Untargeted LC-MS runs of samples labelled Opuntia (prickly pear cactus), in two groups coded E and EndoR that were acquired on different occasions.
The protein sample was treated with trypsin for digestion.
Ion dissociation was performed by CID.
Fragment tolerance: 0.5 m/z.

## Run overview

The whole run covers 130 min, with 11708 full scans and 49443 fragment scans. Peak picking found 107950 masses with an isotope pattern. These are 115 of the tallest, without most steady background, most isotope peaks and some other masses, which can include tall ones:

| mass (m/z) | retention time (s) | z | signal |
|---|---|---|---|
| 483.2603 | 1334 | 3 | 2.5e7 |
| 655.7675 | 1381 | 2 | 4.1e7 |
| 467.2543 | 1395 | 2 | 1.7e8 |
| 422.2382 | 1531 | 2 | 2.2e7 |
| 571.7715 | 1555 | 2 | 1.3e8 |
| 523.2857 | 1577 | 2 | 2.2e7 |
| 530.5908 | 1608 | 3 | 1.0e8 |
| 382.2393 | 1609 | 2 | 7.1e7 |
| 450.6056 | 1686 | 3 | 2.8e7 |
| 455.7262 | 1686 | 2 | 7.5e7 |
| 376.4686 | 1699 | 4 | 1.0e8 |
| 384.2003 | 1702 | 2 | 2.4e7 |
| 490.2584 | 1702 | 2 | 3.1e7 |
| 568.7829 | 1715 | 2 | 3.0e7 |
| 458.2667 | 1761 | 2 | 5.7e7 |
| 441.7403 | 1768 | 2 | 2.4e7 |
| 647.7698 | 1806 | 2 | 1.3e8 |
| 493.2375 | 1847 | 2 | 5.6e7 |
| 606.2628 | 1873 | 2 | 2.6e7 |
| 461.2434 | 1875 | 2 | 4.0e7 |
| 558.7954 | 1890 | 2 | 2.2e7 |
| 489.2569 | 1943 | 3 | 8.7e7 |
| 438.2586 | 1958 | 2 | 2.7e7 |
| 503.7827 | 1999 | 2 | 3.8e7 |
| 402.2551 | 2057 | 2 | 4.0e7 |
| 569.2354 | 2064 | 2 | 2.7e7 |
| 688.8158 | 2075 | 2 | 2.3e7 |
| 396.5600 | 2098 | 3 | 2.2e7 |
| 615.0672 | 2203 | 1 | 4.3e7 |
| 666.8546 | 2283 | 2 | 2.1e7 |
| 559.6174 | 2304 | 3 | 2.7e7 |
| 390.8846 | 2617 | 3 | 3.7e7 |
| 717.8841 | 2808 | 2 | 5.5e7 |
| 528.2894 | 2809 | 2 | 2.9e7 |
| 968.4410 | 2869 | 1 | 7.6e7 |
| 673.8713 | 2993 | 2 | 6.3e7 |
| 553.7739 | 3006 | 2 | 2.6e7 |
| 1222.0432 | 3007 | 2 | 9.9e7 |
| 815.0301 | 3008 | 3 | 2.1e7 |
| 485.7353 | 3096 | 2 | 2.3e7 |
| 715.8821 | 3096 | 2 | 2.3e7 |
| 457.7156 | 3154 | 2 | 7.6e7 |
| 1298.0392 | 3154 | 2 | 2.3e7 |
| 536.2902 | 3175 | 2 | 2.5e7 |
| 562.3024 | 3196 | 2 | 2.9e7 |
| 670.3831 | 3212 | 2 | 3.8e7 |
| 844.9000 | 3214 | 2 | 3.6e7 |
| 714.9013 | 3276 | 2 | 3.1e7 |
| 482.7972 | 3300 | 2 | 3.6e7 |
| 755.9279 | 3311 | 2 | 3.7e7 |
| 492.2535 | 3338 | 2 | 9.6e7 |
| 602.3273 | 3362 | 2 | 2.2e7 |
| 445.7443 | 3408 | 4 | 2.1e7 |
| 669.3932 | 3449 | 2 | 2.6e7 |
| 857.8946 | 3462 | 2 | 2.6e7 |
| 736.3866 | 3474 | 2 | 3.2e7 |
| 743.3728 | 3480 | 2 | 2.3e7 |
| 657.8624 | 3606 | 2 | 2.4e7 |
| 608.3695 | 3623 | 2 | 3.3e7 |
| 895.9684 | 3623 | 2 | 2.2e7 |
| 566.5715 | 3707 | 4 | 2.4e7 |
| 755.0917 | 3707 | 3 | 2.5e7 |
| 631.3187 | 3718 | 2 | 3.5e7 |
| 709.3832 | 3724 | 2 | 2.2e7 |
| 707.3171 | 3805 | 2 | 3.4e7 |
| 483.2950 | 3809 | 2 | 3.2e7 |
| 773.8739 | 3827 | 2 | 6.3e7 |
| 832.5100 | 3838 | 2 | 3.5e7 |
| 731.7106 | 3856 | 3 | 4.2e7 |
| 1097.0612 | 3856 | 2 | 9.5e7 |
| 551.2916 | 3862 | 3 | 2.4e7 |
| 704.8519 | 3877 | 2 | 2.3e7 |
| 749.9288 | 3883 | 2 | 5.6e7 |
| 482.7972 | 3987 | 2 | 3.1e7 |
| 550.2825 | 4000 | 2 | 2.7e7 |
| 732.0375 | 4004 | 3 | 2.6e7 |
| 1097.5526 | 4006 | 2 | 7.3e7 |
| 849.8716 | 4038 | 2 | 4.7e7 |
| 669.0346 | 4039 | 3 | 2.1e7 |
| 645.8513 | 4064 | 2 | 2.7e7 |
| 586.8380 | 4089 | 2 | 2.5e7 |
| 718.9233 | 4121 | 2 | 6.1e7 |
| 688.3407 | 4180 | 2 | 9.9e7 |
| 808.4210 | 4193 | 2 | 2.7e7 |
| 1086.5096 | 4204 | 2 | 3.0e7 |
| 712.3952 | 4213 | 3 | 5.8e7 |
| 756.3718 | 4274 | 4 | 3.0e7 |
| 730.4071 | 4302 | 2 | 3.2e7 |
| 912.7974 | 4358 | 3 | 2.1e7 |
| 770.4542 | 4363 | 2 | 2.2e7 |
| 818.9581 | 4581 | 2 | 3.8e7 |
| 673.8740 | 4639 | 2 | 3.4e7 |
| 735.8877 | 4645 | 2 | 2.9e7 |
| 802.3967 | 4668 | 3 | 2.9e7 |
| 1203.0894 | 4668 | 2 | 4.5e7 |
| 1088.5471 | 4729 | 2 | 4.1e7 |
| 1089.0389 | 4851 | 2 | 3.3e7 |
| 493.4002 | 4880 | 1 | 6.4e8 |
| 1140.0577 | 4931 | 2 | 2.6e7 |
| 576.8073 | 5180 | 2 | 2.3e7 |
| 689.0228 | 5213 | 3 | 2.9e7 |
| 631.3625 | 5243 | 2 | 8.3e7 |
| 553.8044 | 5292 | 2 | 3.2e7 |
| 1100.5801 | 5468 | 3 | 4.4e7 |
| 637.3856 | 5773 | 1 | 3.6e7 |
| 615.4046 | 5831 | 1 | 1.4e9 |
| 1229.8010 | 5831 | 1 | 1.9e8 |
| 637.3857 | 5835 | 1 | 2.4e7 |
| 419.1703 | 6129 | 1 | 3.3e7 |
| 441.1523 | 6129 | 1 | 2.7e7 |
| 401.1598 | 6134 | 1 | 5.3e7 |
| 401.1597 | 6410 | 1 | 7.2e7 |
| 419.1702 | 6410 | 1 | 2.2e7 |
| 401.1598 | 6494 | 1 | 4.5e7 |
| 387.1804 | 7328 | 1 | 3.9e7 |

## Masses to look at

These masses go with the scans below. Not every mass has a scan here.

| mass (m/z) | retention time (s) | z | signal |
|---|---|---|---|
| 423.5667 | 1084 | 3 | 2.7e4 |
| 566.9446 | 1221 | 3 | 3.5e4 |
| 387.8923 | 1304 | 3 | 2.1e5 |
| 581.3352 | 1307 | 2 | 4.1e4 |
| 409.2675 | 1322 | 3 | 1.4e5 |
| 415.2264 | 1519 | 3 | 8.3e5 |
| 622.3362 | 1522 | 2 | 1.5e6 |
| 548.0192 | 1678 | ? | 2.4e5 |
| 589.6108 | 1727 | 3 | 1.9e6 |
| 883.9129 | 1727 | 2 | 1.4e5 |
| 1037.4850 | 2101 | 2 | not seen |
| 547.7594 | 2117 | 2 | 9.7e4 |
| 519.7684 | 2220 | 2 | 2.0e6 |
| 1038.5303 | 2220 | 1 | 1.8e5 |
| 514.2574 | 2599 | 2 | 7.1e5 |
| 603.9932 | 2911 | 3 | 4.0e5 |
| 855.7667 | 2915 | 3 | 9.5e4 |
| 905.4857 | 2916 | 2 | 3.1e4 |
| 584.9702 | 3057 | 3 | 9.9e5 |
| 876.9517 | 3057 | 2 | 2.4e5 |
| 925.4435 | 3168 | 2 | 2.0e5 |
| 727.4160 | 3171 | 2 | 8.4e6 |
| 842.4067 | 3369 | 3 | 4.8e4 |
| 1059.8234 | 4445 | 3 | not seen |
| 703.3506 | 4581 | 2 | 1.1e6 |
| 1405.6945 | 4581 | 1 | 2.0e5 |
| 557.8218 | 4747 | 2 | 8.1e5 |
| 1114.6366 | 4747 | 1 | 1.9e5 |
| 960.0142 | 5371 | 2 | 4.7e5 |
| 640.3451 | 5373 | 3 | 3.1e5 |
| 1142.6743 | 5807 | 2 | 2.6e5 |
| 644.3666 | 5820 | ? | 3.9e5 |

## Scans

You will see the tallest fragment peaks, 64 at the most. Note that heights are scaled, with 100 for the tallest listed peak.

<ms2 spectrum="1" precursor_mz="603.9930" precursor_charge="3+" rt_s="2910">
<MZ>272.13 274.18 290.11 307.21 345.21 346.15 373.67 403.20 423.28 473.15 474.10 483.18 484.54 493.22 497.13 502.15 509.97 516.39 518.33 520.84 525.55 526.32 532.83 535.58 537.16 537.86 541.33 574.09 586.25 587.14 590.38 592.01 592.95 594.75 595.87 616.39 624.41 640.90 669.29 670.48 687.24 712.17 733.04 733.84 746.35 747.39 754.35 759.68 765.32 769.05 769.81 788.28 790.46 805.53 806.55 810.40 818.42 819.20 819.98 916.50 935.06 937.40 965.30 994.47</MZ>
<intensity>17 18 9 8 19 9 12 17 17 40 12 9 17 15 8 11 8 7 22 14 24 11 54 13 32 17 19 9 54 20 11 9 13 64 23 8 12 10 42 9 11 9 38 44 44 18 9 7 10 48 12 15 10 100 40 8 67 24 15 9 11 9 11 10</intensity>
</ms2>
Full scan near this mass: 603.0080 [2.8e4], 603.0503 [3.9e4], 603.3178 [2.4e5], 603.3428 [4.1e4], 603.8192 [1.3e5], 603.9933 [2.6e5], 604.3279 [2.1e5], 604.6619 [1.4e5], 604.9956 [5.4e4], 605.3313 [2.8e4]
Likeliest peptide: SIPRPDVAEVC[+57.0215]IQAVR
Posterior probability: 99%
Peak assignments: 274.18 [y(2)+], 345.21 [y(3)+], 373.67 [y(6)++], 423.28 [y(7)++], 473.15 [y(4)+], 474.10 [y(4)+ iso1], 483.18 [b(9)++], 532.83 [b(10)++], 586.25 [y(5)+], 587.14 [y(5)+ iso1], 669.29 [b(12)++], 733.84 [b(13)++], 746.35 [y(6)+], 765.32 [b(7)+], 769.05 [b(14)++], 805.53 [y(14)++], 818.42 [b(15)++]

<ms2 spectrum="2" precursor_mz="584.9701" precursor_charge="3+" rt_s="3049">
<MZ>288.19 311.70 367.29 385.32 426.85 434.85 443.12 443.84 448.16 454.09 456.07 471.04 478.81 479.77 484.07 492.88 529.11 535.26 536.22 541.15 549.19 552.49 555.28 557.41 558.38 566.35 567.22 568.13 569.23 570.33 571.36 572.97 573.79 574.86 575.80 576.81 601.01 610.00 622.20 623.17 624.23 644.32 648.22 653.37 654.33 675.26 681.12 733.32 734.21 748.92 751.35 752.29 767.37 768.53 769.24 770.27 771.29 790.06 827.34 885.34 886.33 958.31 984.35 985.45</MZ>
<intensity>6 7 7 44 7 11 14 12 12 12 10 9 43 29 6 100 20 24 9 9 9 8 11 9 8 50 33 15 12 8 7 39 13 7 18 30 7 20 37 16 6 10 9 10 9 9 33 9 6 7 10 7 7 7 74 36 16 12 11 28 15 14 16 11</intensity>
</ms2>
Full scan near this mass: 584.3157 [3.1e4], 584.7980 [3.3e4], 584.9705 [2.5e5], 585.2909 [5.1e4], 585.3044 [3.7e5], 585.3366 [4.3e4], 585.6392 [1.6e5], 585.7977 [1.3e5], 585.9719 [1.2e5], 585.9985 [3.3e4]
Likeliest peptide: KLDVVSNEVFSSC[+57.0215]LR
Posterior probability: 99%
Peak assignments: 288.19 [y(2)+], 311.70 [y(5)++], 385.32 [y(6)++], 443.12 [b(8)++], 448.16 [y(3)+], 492.88 [b(9)++], 535.26 [y(4)+], 536.22 [y(4)+ iso1], 555.28 [b(5)+], 566.35 [b(10)++], 610.00 [b(11)++], 622.20 [y(5)+], 623.17 [y(5)+ iso1], 644.32 [b(12)-H2O++], 653.37 [b(12)++], 733.32 [b(13)++], 769.24 [y(6)+], 770.27 [y(6)+ iso1], 790.06 [b(14)++], 885.34 [b(8)+], 886.33 [b(8)+ iso1], 984.35 [b(9)+], 985.45 [b(9)+ iso1]

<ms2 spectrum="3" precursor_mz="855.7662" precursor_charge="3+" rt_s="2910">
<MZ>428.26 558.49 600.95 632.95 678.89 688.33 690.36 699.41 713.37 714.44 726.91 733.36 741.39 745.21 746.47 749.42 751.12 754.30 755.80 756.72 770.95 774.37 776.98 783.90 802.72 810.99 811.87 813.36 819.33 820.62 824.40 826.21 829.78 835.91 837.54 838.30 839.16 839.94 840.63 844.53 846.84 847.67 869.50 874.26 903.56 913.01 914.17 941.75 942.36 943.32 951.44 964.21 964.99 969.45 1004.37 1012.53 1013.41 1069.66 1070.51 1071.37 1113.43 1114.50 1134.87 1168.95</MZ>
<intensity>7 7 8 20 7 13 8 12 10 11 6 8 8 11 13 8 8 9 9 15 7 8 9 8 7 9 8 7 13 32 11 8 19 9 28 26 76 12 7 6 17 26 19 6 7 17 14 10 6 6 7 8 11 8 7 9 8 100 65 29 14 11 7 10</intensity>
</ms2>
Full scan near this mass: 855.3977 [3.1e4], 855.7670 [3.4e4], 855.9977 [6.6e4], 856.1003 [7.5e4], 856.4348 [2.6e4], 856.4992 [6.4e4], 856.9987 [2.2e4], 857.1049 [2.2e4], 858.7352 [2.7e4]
Likeliest peptide: DLAQPSEGFIDKPPTDGPAAPAAATK
Posterior probability: 90%
Peak assignments: 428.26 [b(4)+], 558.49 [y(6)+], 632.95 [y(14)++], 713.37 [a(7)+ or y(22)+++], 741.39 [b(7)+], 754.30 [y(16)++], 810.99 [y(17)++], 837.54 [y(10)-NH3+], 913.01 [y(19)++], 951.44 [y(11)-H2O+], 1069.66 [y(22)++], 1168.95 [y(24)++]

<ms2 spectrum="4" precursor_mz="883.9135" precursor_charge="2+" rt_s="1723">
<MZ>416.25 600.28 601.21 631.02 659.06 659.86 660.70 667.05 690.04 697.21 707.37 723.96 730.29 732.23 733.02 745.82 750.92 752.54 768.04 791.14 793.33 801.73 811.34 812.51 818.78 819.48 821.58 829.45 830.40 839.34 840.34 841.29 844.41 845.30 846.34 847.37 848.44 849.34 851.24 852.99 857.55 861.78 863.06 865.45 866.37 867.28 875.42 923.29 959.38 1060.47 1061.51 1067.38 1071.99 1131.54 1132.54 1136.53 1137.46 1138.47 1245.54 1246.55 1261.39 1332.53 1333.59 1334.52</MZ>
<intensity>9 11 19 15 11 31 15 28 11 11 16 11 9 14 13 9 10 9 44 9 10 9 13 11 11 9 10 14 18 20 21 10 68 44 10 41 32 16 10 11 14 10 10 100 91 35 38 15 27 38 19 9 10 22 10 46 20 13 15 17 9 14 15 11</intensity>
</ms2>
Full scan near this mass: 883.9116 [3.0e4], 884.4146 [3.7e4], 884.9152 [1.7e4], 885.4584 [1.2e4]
Likeliest peptide: MTAMSNATDNANELKR
Posterior probability: 99%
Peak assignments: 416.25 [y(3)+], 707.37 [b(7)+], 730.29 [y(6)+], 768.04 [y(14)++], 844.41 [y(7)+], 845.30 [y(7)+ iso1], 923.29 [b(9)+], 959.38 [y(8)+], 1060.47 [y(9)+], 1061.51 [y(9)+ iso1], 1131.54 [y(10)+], 1132.54 [y(10)+ iso1], 1245.54 [y(11)+], 1332.53 [y(12)+]

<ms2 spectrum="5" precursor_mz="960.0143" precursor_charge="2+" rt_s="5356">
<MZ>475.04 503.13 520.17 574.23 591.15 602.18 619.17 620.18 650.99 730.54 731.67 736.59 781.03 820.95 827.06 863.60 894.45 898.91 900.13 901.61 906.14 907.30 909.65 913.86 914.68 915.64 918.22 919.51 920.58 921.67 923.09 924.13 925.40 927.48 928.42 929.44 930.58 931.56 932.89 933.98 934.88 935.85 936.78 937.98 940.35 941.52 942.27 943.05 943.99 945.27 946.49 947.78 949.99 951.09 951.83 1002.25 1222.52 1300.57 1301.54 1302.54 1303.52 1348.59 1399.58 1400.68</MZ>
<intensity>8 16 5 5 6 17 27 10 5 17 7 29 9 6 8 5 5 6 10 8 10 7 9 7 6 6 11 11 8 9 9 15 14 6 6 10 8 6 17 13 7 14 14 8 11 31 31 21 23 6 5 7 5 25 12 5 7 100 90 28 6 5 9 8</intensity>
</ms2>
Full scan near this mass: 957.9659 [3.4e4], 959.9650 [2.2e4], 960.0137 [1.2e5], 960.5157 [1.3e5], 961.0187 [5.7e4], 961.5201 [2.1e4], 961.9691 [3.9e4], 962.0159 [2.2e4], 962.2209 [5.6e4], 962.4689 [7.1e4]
Likeliest peptide: QLDYVPATIMALEEVVK
Posterior probability: 90%
Peak assignments: 503.13 [b(4)-NH3+], 520.17 [b(4)+], 591.15 [a(5)+], 602.18 [b(5)-NH3+ or y(11)++], 619.17 [b(5)+], 620.18 [b(5)+ iso1], 650.99 [y(12)++], 918.22 [y(8)+], 951.09 [p-H2O++], 1300.57 [y(12)+], 1301.54 [y(12)+ iso1], 1399.58 [y(13)+], 1400.68 [y(13)+ iso1]

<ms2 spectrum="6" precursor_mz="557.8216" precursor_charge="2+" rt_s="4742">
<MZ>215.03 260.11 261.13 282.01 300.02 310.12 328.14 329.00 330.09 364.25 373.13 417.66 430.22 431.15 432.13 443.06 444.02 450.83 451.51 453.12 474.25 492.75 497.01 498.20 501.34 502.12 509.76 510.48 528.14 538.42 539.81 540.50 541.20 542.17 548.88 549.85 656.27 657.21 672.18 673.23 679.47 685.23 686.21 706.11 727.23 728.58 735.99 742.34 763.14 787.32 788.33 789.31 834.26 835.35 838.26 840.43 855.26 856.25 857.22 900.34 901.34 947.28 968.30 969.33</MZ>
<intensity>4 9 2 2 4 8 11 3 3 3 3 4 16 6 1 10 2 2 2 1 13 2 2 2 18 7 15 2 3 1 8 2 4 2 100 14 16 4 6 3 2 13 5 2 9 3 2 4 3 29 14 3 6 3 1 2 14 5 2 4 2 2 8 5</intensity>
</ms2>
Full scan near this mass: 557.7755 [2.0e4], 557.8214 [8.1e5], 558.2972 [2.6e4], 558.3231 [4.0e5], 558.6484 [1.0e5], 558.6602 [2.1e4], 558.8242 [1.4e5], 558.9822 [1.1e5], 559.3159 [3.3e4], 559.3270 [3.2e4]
Likeliest peptide: [+42.0106]-ATIDIEGILK
Posterior probability: 99%
Peak assignments: 215.03 [b(2)+], 260.11 [y(2)+], 300.02 [a(3)+], 310.12 [b(3)-H2O+], 328.14 [b(3)+], 373.13 [y(3)+], 430.22 [y(4)+], 431.15 [y(4)+ iso1], 443.06 [b(4)+], 444.02 [b(4)+ iso1], 450.83 [y(8)++], 501.34 [y(9)++], 528.14 [a(5)+], 541.20 [y(5)-H2O+], 548.88 [p-H2O++], 685.23 [b(6)+], 686.21 [b(6)+ iso1], 742.34 [b(7)+], 787.32 [y(7)+], 788.33 [y(7)+ iso1], 855.26 [b(8)+], 856.25 [b(8)+ iso1], 900.34 [y(8)+], 901.34 [y(8)+ iso1], 968.30 [b(9)+], 969.33 [b(9)+ iso1]

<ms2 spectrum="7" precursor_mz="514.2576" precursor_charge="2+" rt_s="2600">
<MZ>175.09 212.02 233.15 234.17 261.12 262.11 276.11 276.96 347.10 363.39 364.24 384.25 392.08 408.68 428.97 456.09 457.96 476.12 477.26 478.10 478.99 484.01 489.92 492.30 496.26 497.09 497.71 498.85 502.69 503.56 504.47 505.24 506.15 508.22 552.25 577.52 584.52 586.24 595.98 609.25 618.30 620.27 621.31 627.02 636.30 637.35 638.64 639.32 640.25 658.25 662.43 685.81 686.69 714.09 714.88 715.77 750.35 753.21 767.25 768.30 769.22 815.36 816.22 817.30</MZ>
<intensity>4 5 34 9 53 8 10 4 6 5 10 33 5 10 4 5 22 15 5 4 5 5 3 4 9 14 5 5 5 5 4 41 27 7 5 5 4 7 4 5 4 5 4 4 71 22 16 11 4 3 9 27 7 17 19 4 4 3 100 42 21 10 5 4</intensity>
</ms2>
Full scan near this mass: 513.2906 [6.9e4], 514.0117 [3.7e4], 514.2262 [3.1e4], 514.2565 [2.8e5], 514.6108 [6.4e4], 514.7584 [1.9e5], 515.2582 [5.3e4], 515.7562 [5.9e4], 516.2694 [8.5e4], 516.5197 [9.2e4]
Likeliest peptide: LFMC[+57.0215]SITR
Posterior probability: 99%
Peak assignments: 175.09 [y(1)+], 233.15 [a(2)+], 261.12 [b(2)+], 276.11 [y(2)+], 364.24 [a(3)+], 384.25 [y(6)++], 392.08 [b(3)+], 457.96 [y(7)++], 476.12 [y(4)+], 477.26 [y(4)+ iso1], 505.24 [p-H2O++], 552.25 [b(4)+], 618.30 [y(5)-H2O+], 636.30 [y(5)+], 637.35 [y(5)+ iso1], 639.32 [b(5)+], 640.25 [b(5)+ iso1], 750.35 [y(6)-NH3+], 767.25 [y(6)+], 768.30 [y(6)+ iso1]

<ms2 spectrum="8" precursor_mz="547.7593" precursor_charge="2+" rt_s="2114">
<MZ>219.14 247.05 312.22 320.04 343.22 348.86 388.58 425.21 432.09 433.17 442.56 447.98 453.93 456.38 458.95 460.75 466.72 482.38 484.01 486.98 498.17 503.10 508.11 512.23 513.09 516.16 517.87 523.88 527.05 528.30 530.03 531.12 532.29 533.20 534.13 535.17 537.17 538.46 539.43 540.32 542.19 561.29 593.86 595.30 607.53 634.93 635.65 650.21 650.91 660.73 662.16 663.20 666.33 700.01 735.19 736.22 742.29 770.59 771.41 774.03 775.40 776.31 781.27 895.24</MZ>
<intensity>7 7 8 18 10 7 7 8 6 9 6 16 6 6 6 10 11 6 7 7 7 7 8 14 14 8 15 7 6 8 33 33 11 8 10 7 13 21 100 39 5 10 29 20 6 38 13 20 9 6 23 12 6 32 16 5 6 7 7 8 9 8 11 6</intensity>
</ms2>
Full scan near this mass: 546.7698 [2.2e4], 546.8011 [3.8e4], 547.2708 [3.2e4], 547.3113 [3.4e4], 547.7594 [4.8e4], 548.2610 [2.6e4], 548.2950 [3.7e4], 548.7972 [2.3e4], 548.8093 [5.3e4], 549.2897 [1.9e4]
Likeliest peptide: DGFLTEEQR
Posterior probability: 95%
Peak assignments: 320.04 [b(3)+], 432.09 [y(3)+], 433.17 [b(4)+], 516.16 [b(5)-H2O+], 534.13 [b(5)+], 561.29 [y(4)+], 662.16 [y(5)+], 775.40 [y(6)+]

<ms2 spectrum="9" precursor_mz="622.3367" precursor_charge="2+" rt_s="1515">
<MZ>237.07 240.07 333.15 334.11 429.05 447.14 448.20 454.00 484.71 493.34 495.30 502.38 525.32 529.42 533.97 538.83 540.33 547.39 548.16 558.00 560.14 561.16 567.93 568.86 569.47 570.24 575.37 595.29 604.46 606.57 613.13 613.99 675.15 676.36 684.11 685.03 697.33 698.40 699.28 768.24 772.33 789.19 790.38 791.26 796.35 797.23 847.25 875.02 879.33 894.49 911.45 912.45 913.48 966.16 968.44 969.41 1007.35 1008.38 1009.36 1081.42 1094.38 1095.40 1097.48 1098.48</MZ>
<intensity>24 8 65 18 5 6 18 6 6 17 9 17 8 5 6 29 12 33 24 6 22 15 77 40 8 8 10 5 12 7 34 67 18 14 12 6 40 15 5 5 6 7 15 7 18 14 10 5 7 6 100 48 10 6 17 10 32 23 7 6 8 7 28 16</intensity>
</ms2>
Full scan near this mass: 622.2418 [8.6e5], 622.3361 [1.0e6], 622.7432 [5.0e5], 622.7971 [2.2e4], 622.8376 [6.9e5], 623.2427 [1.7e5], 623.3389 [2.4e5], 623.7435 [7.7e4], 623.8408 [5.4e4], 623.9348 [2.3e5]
Likeliest peptide: RGQILEVDGEK
Posterior probability: 99%
Peak assignments: 333.15 [y(3)+], 448.20 [y(4)+], 484.71 [b(9)++], 540.33 [a(5)+ or b(10)-H2O++], 547.39 [y(5)+], 613.13 [p-H2O++], 697.33 [b(6)+], 698.40 [b(6)+ iso1], 772.33 [y(7)-NH3+], 796.35 [b(7)+], 894.49 [b(8)-NH3+], 911.45 [b(8)+], 912.45 [b(8)+ iso1], 968.44 [b(9)+], 969.41 [b(9)+ iso1], 1097.48 [b(10)+], 1098.48 [b(10)+ iso1]

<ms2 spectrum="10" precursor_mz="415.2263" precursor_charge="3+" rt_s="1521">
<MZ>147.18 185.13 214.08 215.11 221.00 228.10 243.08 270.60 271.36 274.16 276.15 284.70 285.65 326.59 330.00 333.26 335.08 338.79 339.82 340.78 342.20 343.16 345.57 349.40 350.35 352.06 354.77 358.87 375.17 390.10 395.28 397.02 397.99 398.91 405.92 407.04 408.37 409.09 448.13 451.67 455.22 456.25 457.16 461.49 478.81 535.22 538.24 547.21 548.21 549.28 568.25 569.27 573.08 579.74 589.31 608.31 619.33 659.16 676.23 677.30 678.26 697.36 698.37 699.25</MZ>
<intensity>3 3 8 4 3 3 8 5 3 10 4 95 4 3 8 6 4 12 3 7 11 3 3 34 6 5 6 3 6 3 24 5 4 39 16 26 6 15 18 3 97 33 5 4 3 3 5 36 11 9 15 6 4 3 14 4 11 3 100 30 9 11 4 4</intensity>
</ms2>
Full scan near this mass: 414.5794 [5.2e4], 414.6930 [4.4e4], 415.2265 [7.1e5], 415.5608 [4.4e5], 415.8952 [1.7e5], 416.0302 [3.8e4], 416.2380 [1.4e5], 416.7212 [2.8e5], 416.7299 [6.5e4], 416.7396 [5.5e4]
The same neutral mass as scan 9, in a different charge state and at about the same time. The peaks in common include that scan's b(6)+, y(4)+ and y(5)+.
Likeliest peptide: RGQILEVDGEK
Posterior probability: 99%
Peak assignments: 214.08 [b(2)+], 274.16 [y(5)++], 276.15 [y(2)+], 284.70 [b(5)++], 338.79 [y(6)++], 342.20 [b(3)+], 349.40 [b(6)++], 395.28 [y(7)++], 398.91 [b(7)++], 448.13 [y(4)+], 451.67 [y(8)++], 455.22 [b(4)+], 547.21 [y(5)+], 548.21 [y(5)+ iso1], 568.25 [b(5)+], 569.27 [b(5)+ iso1], 676.23 [y(6)+], 677.30 [y(6)+ iso1], 697.36 [b(6)+], 698.37 [b(6)+ iso1]

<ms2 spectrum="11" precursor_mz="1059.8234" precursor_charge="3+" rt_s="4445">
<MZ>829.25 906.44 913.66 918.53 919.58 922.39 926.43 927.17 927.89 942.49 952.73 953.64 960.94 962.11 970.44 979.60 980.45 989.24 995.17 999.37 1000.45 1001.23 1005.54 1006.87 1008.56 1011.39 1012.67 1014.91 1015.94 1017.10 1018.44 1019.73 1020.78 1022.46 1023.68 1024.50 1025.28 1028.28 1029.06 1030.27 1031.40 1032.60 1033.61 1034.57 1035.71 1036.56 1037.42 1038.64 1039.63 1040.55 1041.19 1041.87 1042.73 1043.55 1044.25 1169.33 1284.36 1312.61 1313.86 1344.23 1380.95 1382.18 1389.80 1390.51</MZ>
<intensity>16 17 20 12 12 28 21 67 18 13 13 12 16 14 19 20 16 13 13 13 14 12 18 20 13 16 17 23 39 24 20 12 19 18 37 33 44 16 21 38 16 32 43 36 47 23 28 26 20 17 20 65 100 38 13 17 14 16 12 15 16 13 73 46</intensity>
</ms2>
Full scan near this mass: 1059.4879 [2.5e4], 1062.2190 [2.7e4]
Likeliest peptide: not identified

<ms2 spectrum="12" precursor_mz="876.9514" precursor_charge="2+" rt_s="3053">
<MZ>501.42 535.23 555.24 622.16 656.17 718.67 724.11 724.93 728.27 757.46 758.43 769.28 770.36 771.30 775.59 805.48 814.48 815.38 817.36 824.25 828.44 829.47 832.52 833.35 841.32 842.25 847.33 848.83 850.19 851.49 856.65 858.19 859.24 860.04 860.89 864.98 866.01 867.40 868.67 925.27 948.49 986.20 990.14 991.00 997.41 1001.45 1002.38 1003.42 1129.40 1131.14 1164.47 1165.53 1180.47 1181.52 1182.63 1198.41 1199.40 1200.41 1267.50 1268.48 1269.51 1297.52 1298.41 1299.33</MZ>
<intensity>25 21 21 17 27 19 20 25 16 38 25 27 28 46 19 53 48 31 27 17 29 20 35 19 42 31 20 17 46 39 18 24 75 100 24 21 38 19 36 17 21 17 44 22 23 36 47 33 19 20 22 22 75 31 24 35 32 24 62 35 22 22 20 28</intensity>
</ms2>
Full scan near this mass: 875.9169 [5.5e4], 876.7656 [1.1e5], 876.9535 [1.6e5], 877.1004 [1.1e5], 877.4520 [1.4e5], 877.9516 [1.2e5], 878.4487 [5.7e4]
Same neutral mass as scan 2, in a different charge state and at about the same time. Recurring here: scan 2's b(5)+, y(4)+, y(5)+ and y(6)+.
Likeliest peptide: KLDVVSNEVFSSC[+57.0215]LR
Posterior probability: 99%
Peak assignments: 535.23 [y(4)+], 555.24 [b(5)+], 622.16 [y(5)+], 769.28 [y(6)+], 867.40 [b(8)-H2O+], 997.41 [y(8)+], 1198.41 [y(10)+], 1199.40 [y(10)+ iso1], 1297.52 [y(11)+], 1298.41 [y(11)+ iso1]

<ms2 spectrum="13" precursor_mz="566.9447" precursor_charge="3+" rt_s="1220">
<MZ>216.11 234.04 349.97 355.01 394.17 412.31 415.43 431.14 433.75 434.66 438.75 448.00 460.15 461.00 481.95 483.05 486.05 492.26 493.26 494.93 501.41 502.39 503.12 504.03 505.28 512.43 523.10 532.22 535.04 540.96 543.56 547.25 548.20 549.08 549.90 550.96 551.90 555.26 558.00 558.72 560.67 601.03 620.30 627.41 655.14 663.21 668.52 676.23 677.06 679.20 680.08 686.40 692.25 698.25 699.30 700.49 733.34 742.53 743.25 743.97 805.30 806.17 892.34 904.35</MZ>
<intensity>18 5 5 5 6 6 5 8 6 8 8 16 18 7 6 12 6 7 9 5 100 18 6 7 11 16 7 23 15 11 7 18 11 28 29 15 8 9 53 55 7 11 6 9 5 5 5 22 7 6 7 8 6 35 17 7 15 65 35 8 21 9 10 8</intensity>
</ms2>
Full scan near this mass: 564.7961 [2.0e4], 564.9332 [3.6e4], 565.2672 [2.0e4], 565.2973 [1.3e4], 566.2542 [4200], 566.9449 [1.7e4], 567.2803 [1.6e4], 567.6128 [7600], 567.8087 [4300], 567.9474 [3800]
Likeliest peptide: SKPGEAGAPVEESPESK
Posterior probability: 99%
Peak assignments: 216.11 [b(2)+], 234.04 [y(2)+], 448.00 [b(10)++], 460.15 [y(4)+], 461.00 [y(4)+ iso1], 501.41 [y(9)++], 512.43 [b(11)++], 547.25 [y(5)+], 601.03 [y(12)++], 620.30 [b(13)++], 676.23 [y(6)+], 677.06 [y(6)+ iso1], 698.25 [b(8)+], 699.30 [b(8)+ iso1], 733.34 [b(15)++ or y(15)-H2O++], 742.53 [y(15)++], 805.30 [y(7)+], 806.17 [y(7)+ iso1], 904.35 [y(8)+]

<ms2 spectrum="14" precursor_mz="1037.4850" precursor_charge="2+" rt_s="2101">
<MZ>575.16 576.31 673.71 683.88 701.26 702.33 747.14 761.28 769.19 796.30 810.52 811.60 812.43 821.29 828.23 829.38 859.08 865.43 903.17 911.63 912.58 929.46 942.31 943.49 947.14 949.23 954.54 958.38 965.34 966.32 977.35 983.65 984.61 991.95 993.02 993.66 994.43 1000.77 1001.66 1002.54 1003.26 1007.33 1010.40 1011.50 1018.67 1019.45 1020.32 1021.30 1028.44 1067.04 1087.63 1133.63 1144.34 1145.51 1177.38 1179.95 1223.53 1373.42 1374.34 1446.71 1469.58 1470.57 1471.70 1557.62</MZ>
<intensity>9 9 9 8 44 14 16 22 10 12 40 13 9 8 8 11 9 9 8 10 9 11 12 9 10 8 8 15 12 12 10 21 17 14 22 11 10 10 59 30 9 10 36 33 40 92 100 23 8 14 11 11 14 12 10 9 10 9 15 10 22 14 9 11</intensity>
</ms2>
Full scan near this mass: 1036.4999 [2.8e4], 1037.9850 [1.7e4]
Likeliest peptide: SQQSSSPLDGEEQPQIESK
Posterior probability: 99%
Peak assignments: 701.26 [y(6)+], 829.38 [y(7)+], 958.38 [y(8)+], 1028.44 [p-H2O++], 1144.34 [y(10)+], 1145.51 [y(10)+ iso1], 1373.42 [b(13)+], 1469.58 [y(13)+]

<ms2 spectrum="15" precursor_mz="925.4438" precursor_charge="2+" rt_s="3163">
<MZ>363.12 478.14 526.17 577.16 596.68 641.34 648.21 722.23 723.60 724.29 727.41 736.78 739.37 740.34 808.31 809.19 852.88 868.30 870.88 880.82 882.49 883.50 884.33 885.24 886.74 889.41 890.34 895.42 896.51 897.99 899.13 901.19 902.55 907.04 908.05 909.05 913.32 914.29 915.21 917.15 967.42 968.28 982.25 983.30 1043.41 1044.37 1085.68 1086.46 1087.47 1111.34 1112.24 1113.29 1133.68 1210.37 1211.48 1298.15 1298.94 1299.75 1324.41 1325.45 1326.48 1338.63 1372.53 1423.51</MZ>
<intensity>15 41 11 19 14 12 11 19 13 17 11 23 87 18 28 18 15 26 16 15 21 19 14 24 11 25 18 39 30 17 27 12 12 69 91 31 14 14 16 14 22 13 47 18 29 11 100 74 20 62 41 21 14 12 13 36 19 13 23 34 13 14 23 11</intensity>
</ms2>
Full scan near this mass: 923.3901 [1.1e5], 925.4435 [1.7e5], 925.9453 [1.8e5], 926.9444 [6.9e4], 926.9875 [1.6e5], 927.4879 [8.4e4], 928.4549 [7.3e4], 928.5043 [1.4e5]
Likeliest peptide: IAEIVNVESSC[+57.0215]AVDGMR
Posterior probability: 99%
Peak assignments: 363.12 [y(3)+], 478.14 [y(4)+], 526.17 [b(5)+], 577.16 [y(5)+], 648.21 [y(6)+], 722.23 [b(7)-NH3+], 739.37 [b(7)+], 740.34 [b(7)+ iso1], 808.31 [y(7)+], 809.19 [y(7)+ iso1], 868.30 [b(8)+], 895.42 [y(8)+], 982.25 [y(9)+], 983.30 [y(9)+ iso1], 1111.34 [y(10)+], 1112.24 [y(10)+ iso1], 1210.37 [y(11)+], 1324.41 [y(12)+], 1372.53 [b(13)+], 1423.51 [y(13)+]

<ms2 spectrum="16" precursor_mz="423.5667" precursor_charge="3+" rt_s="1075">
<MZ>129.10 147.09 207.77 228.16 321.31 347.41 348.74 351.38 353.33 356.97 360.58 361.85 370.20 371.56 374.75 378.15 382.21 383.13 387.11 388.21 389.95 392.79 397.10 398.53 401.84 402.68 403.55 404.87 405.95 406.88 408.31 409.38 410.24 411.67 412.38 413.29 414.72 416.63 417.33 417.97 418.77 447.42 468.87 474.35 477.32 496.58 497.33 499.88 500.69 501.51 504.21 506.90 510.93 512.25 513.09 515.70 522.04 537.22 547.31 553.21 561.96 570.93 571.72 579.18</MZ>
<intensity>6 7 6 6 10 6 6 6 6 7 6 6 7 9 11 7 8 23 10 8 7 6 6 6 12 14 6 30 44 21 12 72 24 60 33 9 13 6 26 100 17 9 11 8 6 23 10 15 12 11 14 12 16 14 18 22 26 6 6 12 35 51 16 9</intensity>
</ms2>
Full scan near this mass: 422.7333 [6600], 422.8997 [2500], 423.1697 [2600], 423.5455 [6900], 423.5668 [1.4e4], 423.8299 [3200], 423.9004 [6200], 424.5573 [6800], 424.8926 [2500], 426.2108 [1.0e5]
Likeliest peptide: KVEGLTHEVEK
Posterior probability: 99%
Peak assignments: 129.10 [y(1)-H2O+], 147.09 [y(1)+], 228.16 [b(2)+], 321.31 [y(5)++], 383.13 [b(7)++], 417.97 [p-H2O+++], 497.33 [b(9)++], 504.21 [y(4)+], 561.96 [b(10)++], 570.93 [y(10)++]

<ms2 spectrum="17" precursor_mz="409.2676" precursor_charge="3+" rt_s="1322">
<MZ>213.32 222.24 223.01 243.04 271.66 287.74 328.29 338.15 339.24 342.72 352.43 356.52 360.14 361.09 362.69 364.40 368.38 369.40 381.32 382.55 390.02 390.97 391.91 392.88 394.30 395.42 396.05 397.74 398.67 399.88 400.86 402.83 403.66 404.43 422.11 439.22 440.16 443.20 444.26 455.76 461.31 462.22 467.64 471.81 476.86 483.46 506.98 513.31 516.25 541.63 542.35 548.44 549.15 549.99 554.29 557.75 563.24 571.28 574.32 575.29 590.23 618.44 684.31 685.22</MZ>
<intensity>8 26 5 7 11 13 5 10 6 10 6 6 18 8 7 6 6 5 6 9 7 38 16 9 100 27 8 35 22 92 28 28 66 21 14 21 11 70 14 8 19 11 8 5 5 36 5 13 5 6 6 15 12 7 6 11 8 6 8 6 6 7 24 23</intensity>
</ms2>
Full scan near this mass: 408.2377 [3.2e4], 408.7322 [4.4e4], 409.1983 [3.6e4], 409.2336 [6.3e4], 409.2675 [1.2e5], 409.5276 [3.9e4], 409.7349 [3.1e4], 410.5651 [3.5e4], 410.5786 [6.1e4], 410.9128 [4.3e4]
Likeliest peptide: KIVTEIVPAKK
Posterior probability: 95%
Peak assignments: 271.66 [y(5)++], 342.72 [b(6)++], 403.66 [p-H2O+++], 443.20 [y(4)+ or y(8)++], 542.35 [y(5)+], 571.28 [b(5)+], 684.31 [b(6)+]

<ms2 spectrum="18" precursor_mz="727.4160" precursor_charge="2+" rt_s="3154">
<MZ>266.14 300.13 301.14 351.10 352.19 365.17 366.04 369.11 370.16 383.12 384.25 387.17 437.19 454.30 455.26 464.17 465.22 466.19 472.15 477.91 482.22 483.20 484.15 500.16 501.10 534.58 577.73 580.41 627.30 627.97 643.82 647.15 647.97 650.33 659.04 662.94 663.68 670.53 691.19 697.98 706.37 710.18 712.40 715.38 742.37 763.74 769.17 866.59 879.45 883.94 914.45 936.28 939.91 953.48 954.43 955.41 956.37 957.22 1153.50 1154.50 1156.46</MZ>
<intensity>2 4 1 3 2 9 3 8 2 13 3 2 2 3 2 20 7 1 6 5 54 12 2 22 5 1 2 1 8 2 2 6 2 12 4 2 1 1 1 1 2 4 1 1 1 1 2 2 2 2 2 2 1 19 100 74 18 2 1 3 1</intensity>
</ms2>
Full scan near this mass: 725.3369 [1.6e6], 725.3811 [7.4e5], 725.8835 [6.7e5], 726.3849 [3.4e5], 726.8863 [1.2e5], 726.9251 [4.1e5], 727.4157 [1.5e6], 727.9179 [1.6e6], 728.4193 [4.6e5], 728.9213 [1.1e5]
Likeliest peptide: TVVSIPDGPSALAVK
Posterior probability: 99%
Peak assignments: 369.11 [b(4)-H2O+], 370.16 [b(4)-H2O+ iso1], 472.15 [a(5)+], 477.91 [y(10)++], 482.22 [b(5)-H2O+], 500.16 [b(5)+], 627.30 [y(13)++], 769.17 [b(8)+], 953.48 [b(10)+], 954.43 [y(10)+], 955.41 [y(10)+ iso1], 1154.50 [y(12)+]

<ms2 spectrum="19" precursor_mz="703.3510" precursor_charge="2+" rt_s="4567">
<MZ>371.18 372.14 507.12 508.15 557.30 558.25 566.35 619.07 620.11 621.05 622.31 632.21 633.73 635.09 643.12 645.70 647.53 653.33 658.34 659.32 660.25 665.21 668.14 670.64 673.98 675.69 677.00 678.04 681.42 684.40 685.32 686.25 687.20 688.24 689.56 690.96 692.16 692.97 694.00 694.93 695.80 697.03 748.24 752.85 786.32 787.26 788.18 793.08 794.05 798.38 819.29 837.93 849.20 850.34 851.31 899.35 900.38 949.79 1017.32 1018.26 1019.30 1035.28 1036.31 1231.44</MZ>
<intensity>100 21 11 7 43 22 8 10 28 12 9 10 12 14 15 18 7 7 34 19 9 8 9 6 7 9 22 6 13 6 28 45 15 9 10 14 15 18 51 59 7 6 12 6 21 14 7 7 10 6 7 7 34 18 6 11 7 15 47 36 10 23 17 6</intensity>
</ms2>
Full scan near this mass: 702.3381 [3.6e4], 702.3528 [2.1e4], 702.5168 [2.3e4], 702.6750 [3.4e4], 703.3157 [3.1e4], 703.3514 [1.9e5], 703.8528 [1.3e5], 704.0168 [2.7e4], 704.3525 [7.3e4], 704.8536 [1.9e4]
Likeliest peptide: [-17.0265]-QYTMLQTWPVR
Posterior probability: 99%
Peak assignments: 371.18 [y(3)+], 372.14 [y(3)+ iso1], 507.12 [b(4)+], 557.30 [y(4)+], 566.35 [y(9)++], 620.11 [b(5)+], 621.05 [b(5)+ iso1], 658.34 [y(5)+], 694.00 [p-H2O++], 748.24 [b(6)+], 786.32 [y(6)+], 787.26 [y(6)+ iso1], 849.20 [b(7)+], 850.34 [b(7)+ iso1], 899.35 [y(7)+], 900.38 [y(7)+ iso1], 1017.32 [b(8)-H2O+], 1018.26 [b(8)-H2O+ iso1], 1035.28 [b(8)+], 1036.31 [b(8)+ iso1], 1231.44 [b(10)+]

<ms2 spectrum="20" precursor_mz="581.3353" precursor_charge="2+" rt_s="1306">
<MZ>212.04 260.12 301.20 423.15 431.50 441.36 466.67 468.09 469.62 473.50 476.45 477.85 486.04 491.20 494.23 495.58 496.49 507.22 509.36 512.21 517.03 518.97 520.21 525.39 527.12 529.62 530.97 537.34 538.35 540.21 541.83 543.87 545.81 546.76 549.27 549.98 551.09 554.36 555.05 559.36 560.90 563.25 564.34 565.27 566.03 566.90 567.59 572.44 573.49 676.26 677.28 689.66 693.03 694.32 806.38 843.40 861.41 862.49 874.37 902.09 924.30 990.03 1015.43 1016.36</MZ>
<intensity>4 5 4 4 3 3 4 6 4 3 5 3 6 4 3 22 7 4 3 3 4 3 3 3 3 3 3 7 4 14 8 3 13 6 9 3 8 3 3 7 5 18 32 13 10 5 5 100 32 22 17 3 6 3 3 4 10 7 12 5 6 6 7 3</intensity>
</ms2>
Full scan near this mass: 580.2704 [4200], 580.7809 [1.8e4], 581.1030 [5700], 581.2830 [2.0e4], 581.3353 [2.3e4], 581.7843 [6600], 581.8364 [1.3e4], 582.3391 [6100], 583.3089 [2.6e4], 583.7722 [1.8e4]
Likeliest peptide: ATGAGKPGVYLK
Posterior probability: 95%
Peak assignments: 212.04 [b(3)-H2O+], 260.12 [y(2)+], 301.20 [b(4)+], 423.15 [y(3)+], 468.09 [b(6)-H2O+], 486.04 [b(6)+], 495.58 [y(10)++], 545.81 [y(11)++], 572.44 [p-H2O++], 676.26 [y(6)+], 861.41 [y(8)+], 862.49 [y(8)+ iso1], 874.37 [a(10)+], 1015.43 [b(11)+], 1016.36 [b(11)+ iso1]

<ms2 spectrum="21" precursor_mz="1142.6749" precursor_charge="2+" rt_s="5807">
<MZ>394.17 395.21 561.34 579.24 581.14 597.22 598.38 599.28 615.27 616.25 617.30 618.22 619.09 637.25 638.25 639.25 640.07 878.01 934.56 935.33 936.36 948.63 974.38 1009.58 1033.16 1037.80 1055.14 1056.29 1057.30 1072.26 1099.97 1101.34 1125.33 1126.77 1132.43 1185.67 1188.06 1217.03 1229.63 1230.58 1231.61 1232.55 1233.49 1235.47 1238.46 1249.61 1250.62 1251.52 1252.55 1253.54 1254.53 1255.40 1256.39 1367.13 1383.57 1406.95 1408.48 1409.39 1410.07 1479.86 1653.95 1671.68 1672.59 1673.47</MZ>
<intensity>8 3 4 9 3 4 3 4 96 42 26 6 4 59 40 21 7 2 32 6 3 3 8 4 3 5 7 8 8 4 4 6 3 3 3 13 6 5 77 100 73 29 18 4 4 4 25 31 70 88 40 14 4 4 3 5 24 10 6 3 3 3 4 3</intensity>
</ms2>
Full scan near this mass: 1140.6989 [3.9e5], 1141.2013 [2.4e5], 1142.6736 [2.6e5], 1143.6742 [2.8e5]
Likeliest peptide: no reliable match

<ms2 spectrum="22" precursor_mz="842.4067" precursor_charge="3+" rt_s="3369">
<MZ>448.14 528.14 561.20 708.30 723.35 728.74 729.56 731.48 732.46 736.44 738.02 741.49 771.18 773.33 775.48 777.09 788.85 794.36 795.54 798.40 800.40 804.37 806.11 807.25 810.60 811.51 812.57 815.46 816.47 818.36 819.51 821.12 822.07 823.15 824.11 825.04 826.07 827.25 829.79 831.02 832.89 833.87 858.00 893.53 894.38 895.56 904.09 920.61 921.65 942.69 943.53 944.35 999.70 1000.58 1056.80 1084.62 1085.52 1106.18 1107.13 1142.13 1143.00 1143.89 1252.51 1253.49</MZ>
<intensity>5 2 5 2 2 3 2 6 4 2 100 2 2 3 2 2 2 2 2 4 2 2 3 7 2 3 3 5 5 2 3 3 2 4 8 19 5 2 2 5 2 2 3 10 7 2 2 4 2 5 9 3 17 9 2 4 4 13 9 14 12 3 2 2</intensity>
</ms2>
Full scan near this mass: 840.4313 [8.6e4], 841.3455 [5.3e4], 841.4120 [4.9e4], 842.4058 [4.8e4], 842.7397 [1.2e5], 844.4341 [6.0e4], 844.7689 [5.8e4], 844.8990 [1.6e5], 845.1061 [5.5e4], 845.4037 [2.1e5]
Likeliest peptide: NQDGILVADMSSNFC[+57.0215]SKPVEVSK
Posterior probability: 90%
Peak assignments: 561.20 [y(5)+], 738.02 [b(14)-H2O++], 794.36 [b(8)-NH3+], 800.40 [y(14)++], 811.51 [b(8)+], 858.00 [y(15)++], 893.53 [y(16)++], 999.70 [y(18)++], 1084.62 [y(20)++], 1142.13 [y(21)++]

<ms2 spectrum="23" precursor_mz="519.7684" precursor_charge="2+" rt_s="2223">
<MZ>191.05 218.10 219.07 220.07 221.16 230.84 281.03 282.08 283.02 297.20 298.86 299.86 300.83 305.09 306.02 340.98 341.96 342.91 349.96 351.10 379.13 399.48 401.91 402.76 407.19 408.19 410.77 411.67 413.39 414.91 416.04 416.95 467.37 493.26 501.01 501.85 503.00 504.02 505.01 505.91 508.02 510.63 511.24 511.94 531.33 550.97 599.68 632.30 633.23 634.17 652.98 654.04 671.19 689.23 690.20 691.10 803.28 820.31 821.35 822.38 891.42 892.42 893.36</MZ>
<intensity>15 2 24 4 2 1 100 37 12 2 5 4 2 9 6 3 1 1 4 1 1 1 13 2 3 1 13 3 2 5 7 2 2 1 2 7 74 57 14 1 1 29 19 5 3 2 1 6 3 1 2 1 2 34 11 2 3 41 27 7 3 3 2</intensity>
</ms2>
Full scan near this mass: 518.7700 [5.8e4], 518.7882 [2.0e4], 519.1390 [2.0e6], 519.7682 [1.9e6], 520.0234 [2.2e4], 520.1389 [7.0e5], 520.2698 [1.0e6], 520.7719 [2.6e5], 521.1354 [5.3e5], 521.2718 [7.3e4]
Likeliest peptide: FAMGTEAIAK
Posterior probability: 99%
Peak assignments: 191.05 [a(2)+], 218.10 [y(2)+], 219.07 [b(2)+], 349.96 [b(3)+], 401.91 [y(8)-H2O++], 407.19 [b(4)+], 410.77 [y(8)++], 510.63 [p-H2O++], 531.33 [y(5)+], 632.30 [y(6)+], 633.23 [y(6)+ iso1], 689.23 [y(7)+], 820.31 [y(8)+], 821.35 [b(8)+], 822.38 [b(8)+ iso1], 891.42 [y(9)+], 892.42 [b(9)+], 893.36 [b(9)+ iso1]

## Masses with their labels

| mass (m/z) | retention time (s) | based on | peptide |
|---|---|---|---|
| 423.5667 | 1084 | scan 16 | KVEGLTHEVEK |
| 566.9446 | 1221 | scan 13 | SKPGEAGAPVEESPESK |
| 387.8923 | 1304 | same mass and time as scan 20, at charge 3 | ATGAGKPGVYLK |
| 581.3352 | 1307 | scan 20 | ATGAGKPGVYLK |
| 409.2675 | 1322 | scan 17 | KIVTEIVPAKK |
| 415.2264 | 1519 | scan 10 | RGQILEVDGEK |
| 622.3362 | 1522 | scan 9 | RGQILEVDGEK |
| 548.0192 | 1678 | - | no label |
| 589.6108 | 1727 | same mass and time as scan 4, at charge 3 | MTAMSNATDNANELKR |
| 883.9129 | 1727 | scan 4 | MTAMSNATDNANELKR |
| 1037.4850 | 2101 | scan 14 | SQQSSSPLDGEEQPQIESK |
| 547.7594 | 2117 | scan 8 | DGFLTEEQR |
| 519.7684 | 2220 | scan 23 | FAMGTEAIAK |
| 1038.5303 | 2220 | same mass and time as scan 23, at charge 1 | FAMGTEAIAK |
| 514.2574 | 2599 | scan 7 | LFMC[+57.0215]SITR |
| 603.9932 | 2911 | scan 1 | SIPRPDVAEVC[+57.0215]IQAVR |
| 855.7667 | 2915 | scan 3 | DLAQPSEGFIDKPPTDGPAAPAAATK |
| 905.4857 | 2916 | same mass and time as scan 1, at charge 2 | SIPRPDVAEVC[+57.0215]IQAVR |
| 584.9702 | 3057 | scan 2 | KLDVVSNEVFSSC[+57.0215]LR |
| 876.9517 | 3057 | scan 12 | KLDVVSNEVFSSC[+57.0215]LR |
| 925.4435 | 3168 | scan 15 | IAEIVNVESSC[+57.0215]AVDGMR |
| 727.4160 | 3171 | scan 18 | TVVSIPDGPSALAVK |
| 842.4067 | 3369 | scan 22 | NQDGILVADMSSNFC[+57.0215]SKPVEVSK |
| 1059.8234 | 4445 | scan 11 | no label |
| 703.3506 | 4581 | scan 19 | [-17.0265]-QYTMLQTWPVR |
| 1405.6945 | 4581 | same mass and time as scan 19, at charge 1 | [-17.0265]-QYTMLQTWPVR |
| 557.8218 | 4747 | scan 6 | [+42.0106]-ATIDIEGILK |
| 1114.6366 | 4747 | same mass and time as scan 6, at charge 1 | [+42.0106]-ATIDIEGILK |
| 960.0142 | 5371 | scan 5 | QLDYVPATIMALEEVVK |
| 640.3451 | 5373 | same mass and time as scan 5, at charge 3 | QLDYVPATIMALEEVVK |
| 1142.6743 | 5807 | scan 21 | no label |
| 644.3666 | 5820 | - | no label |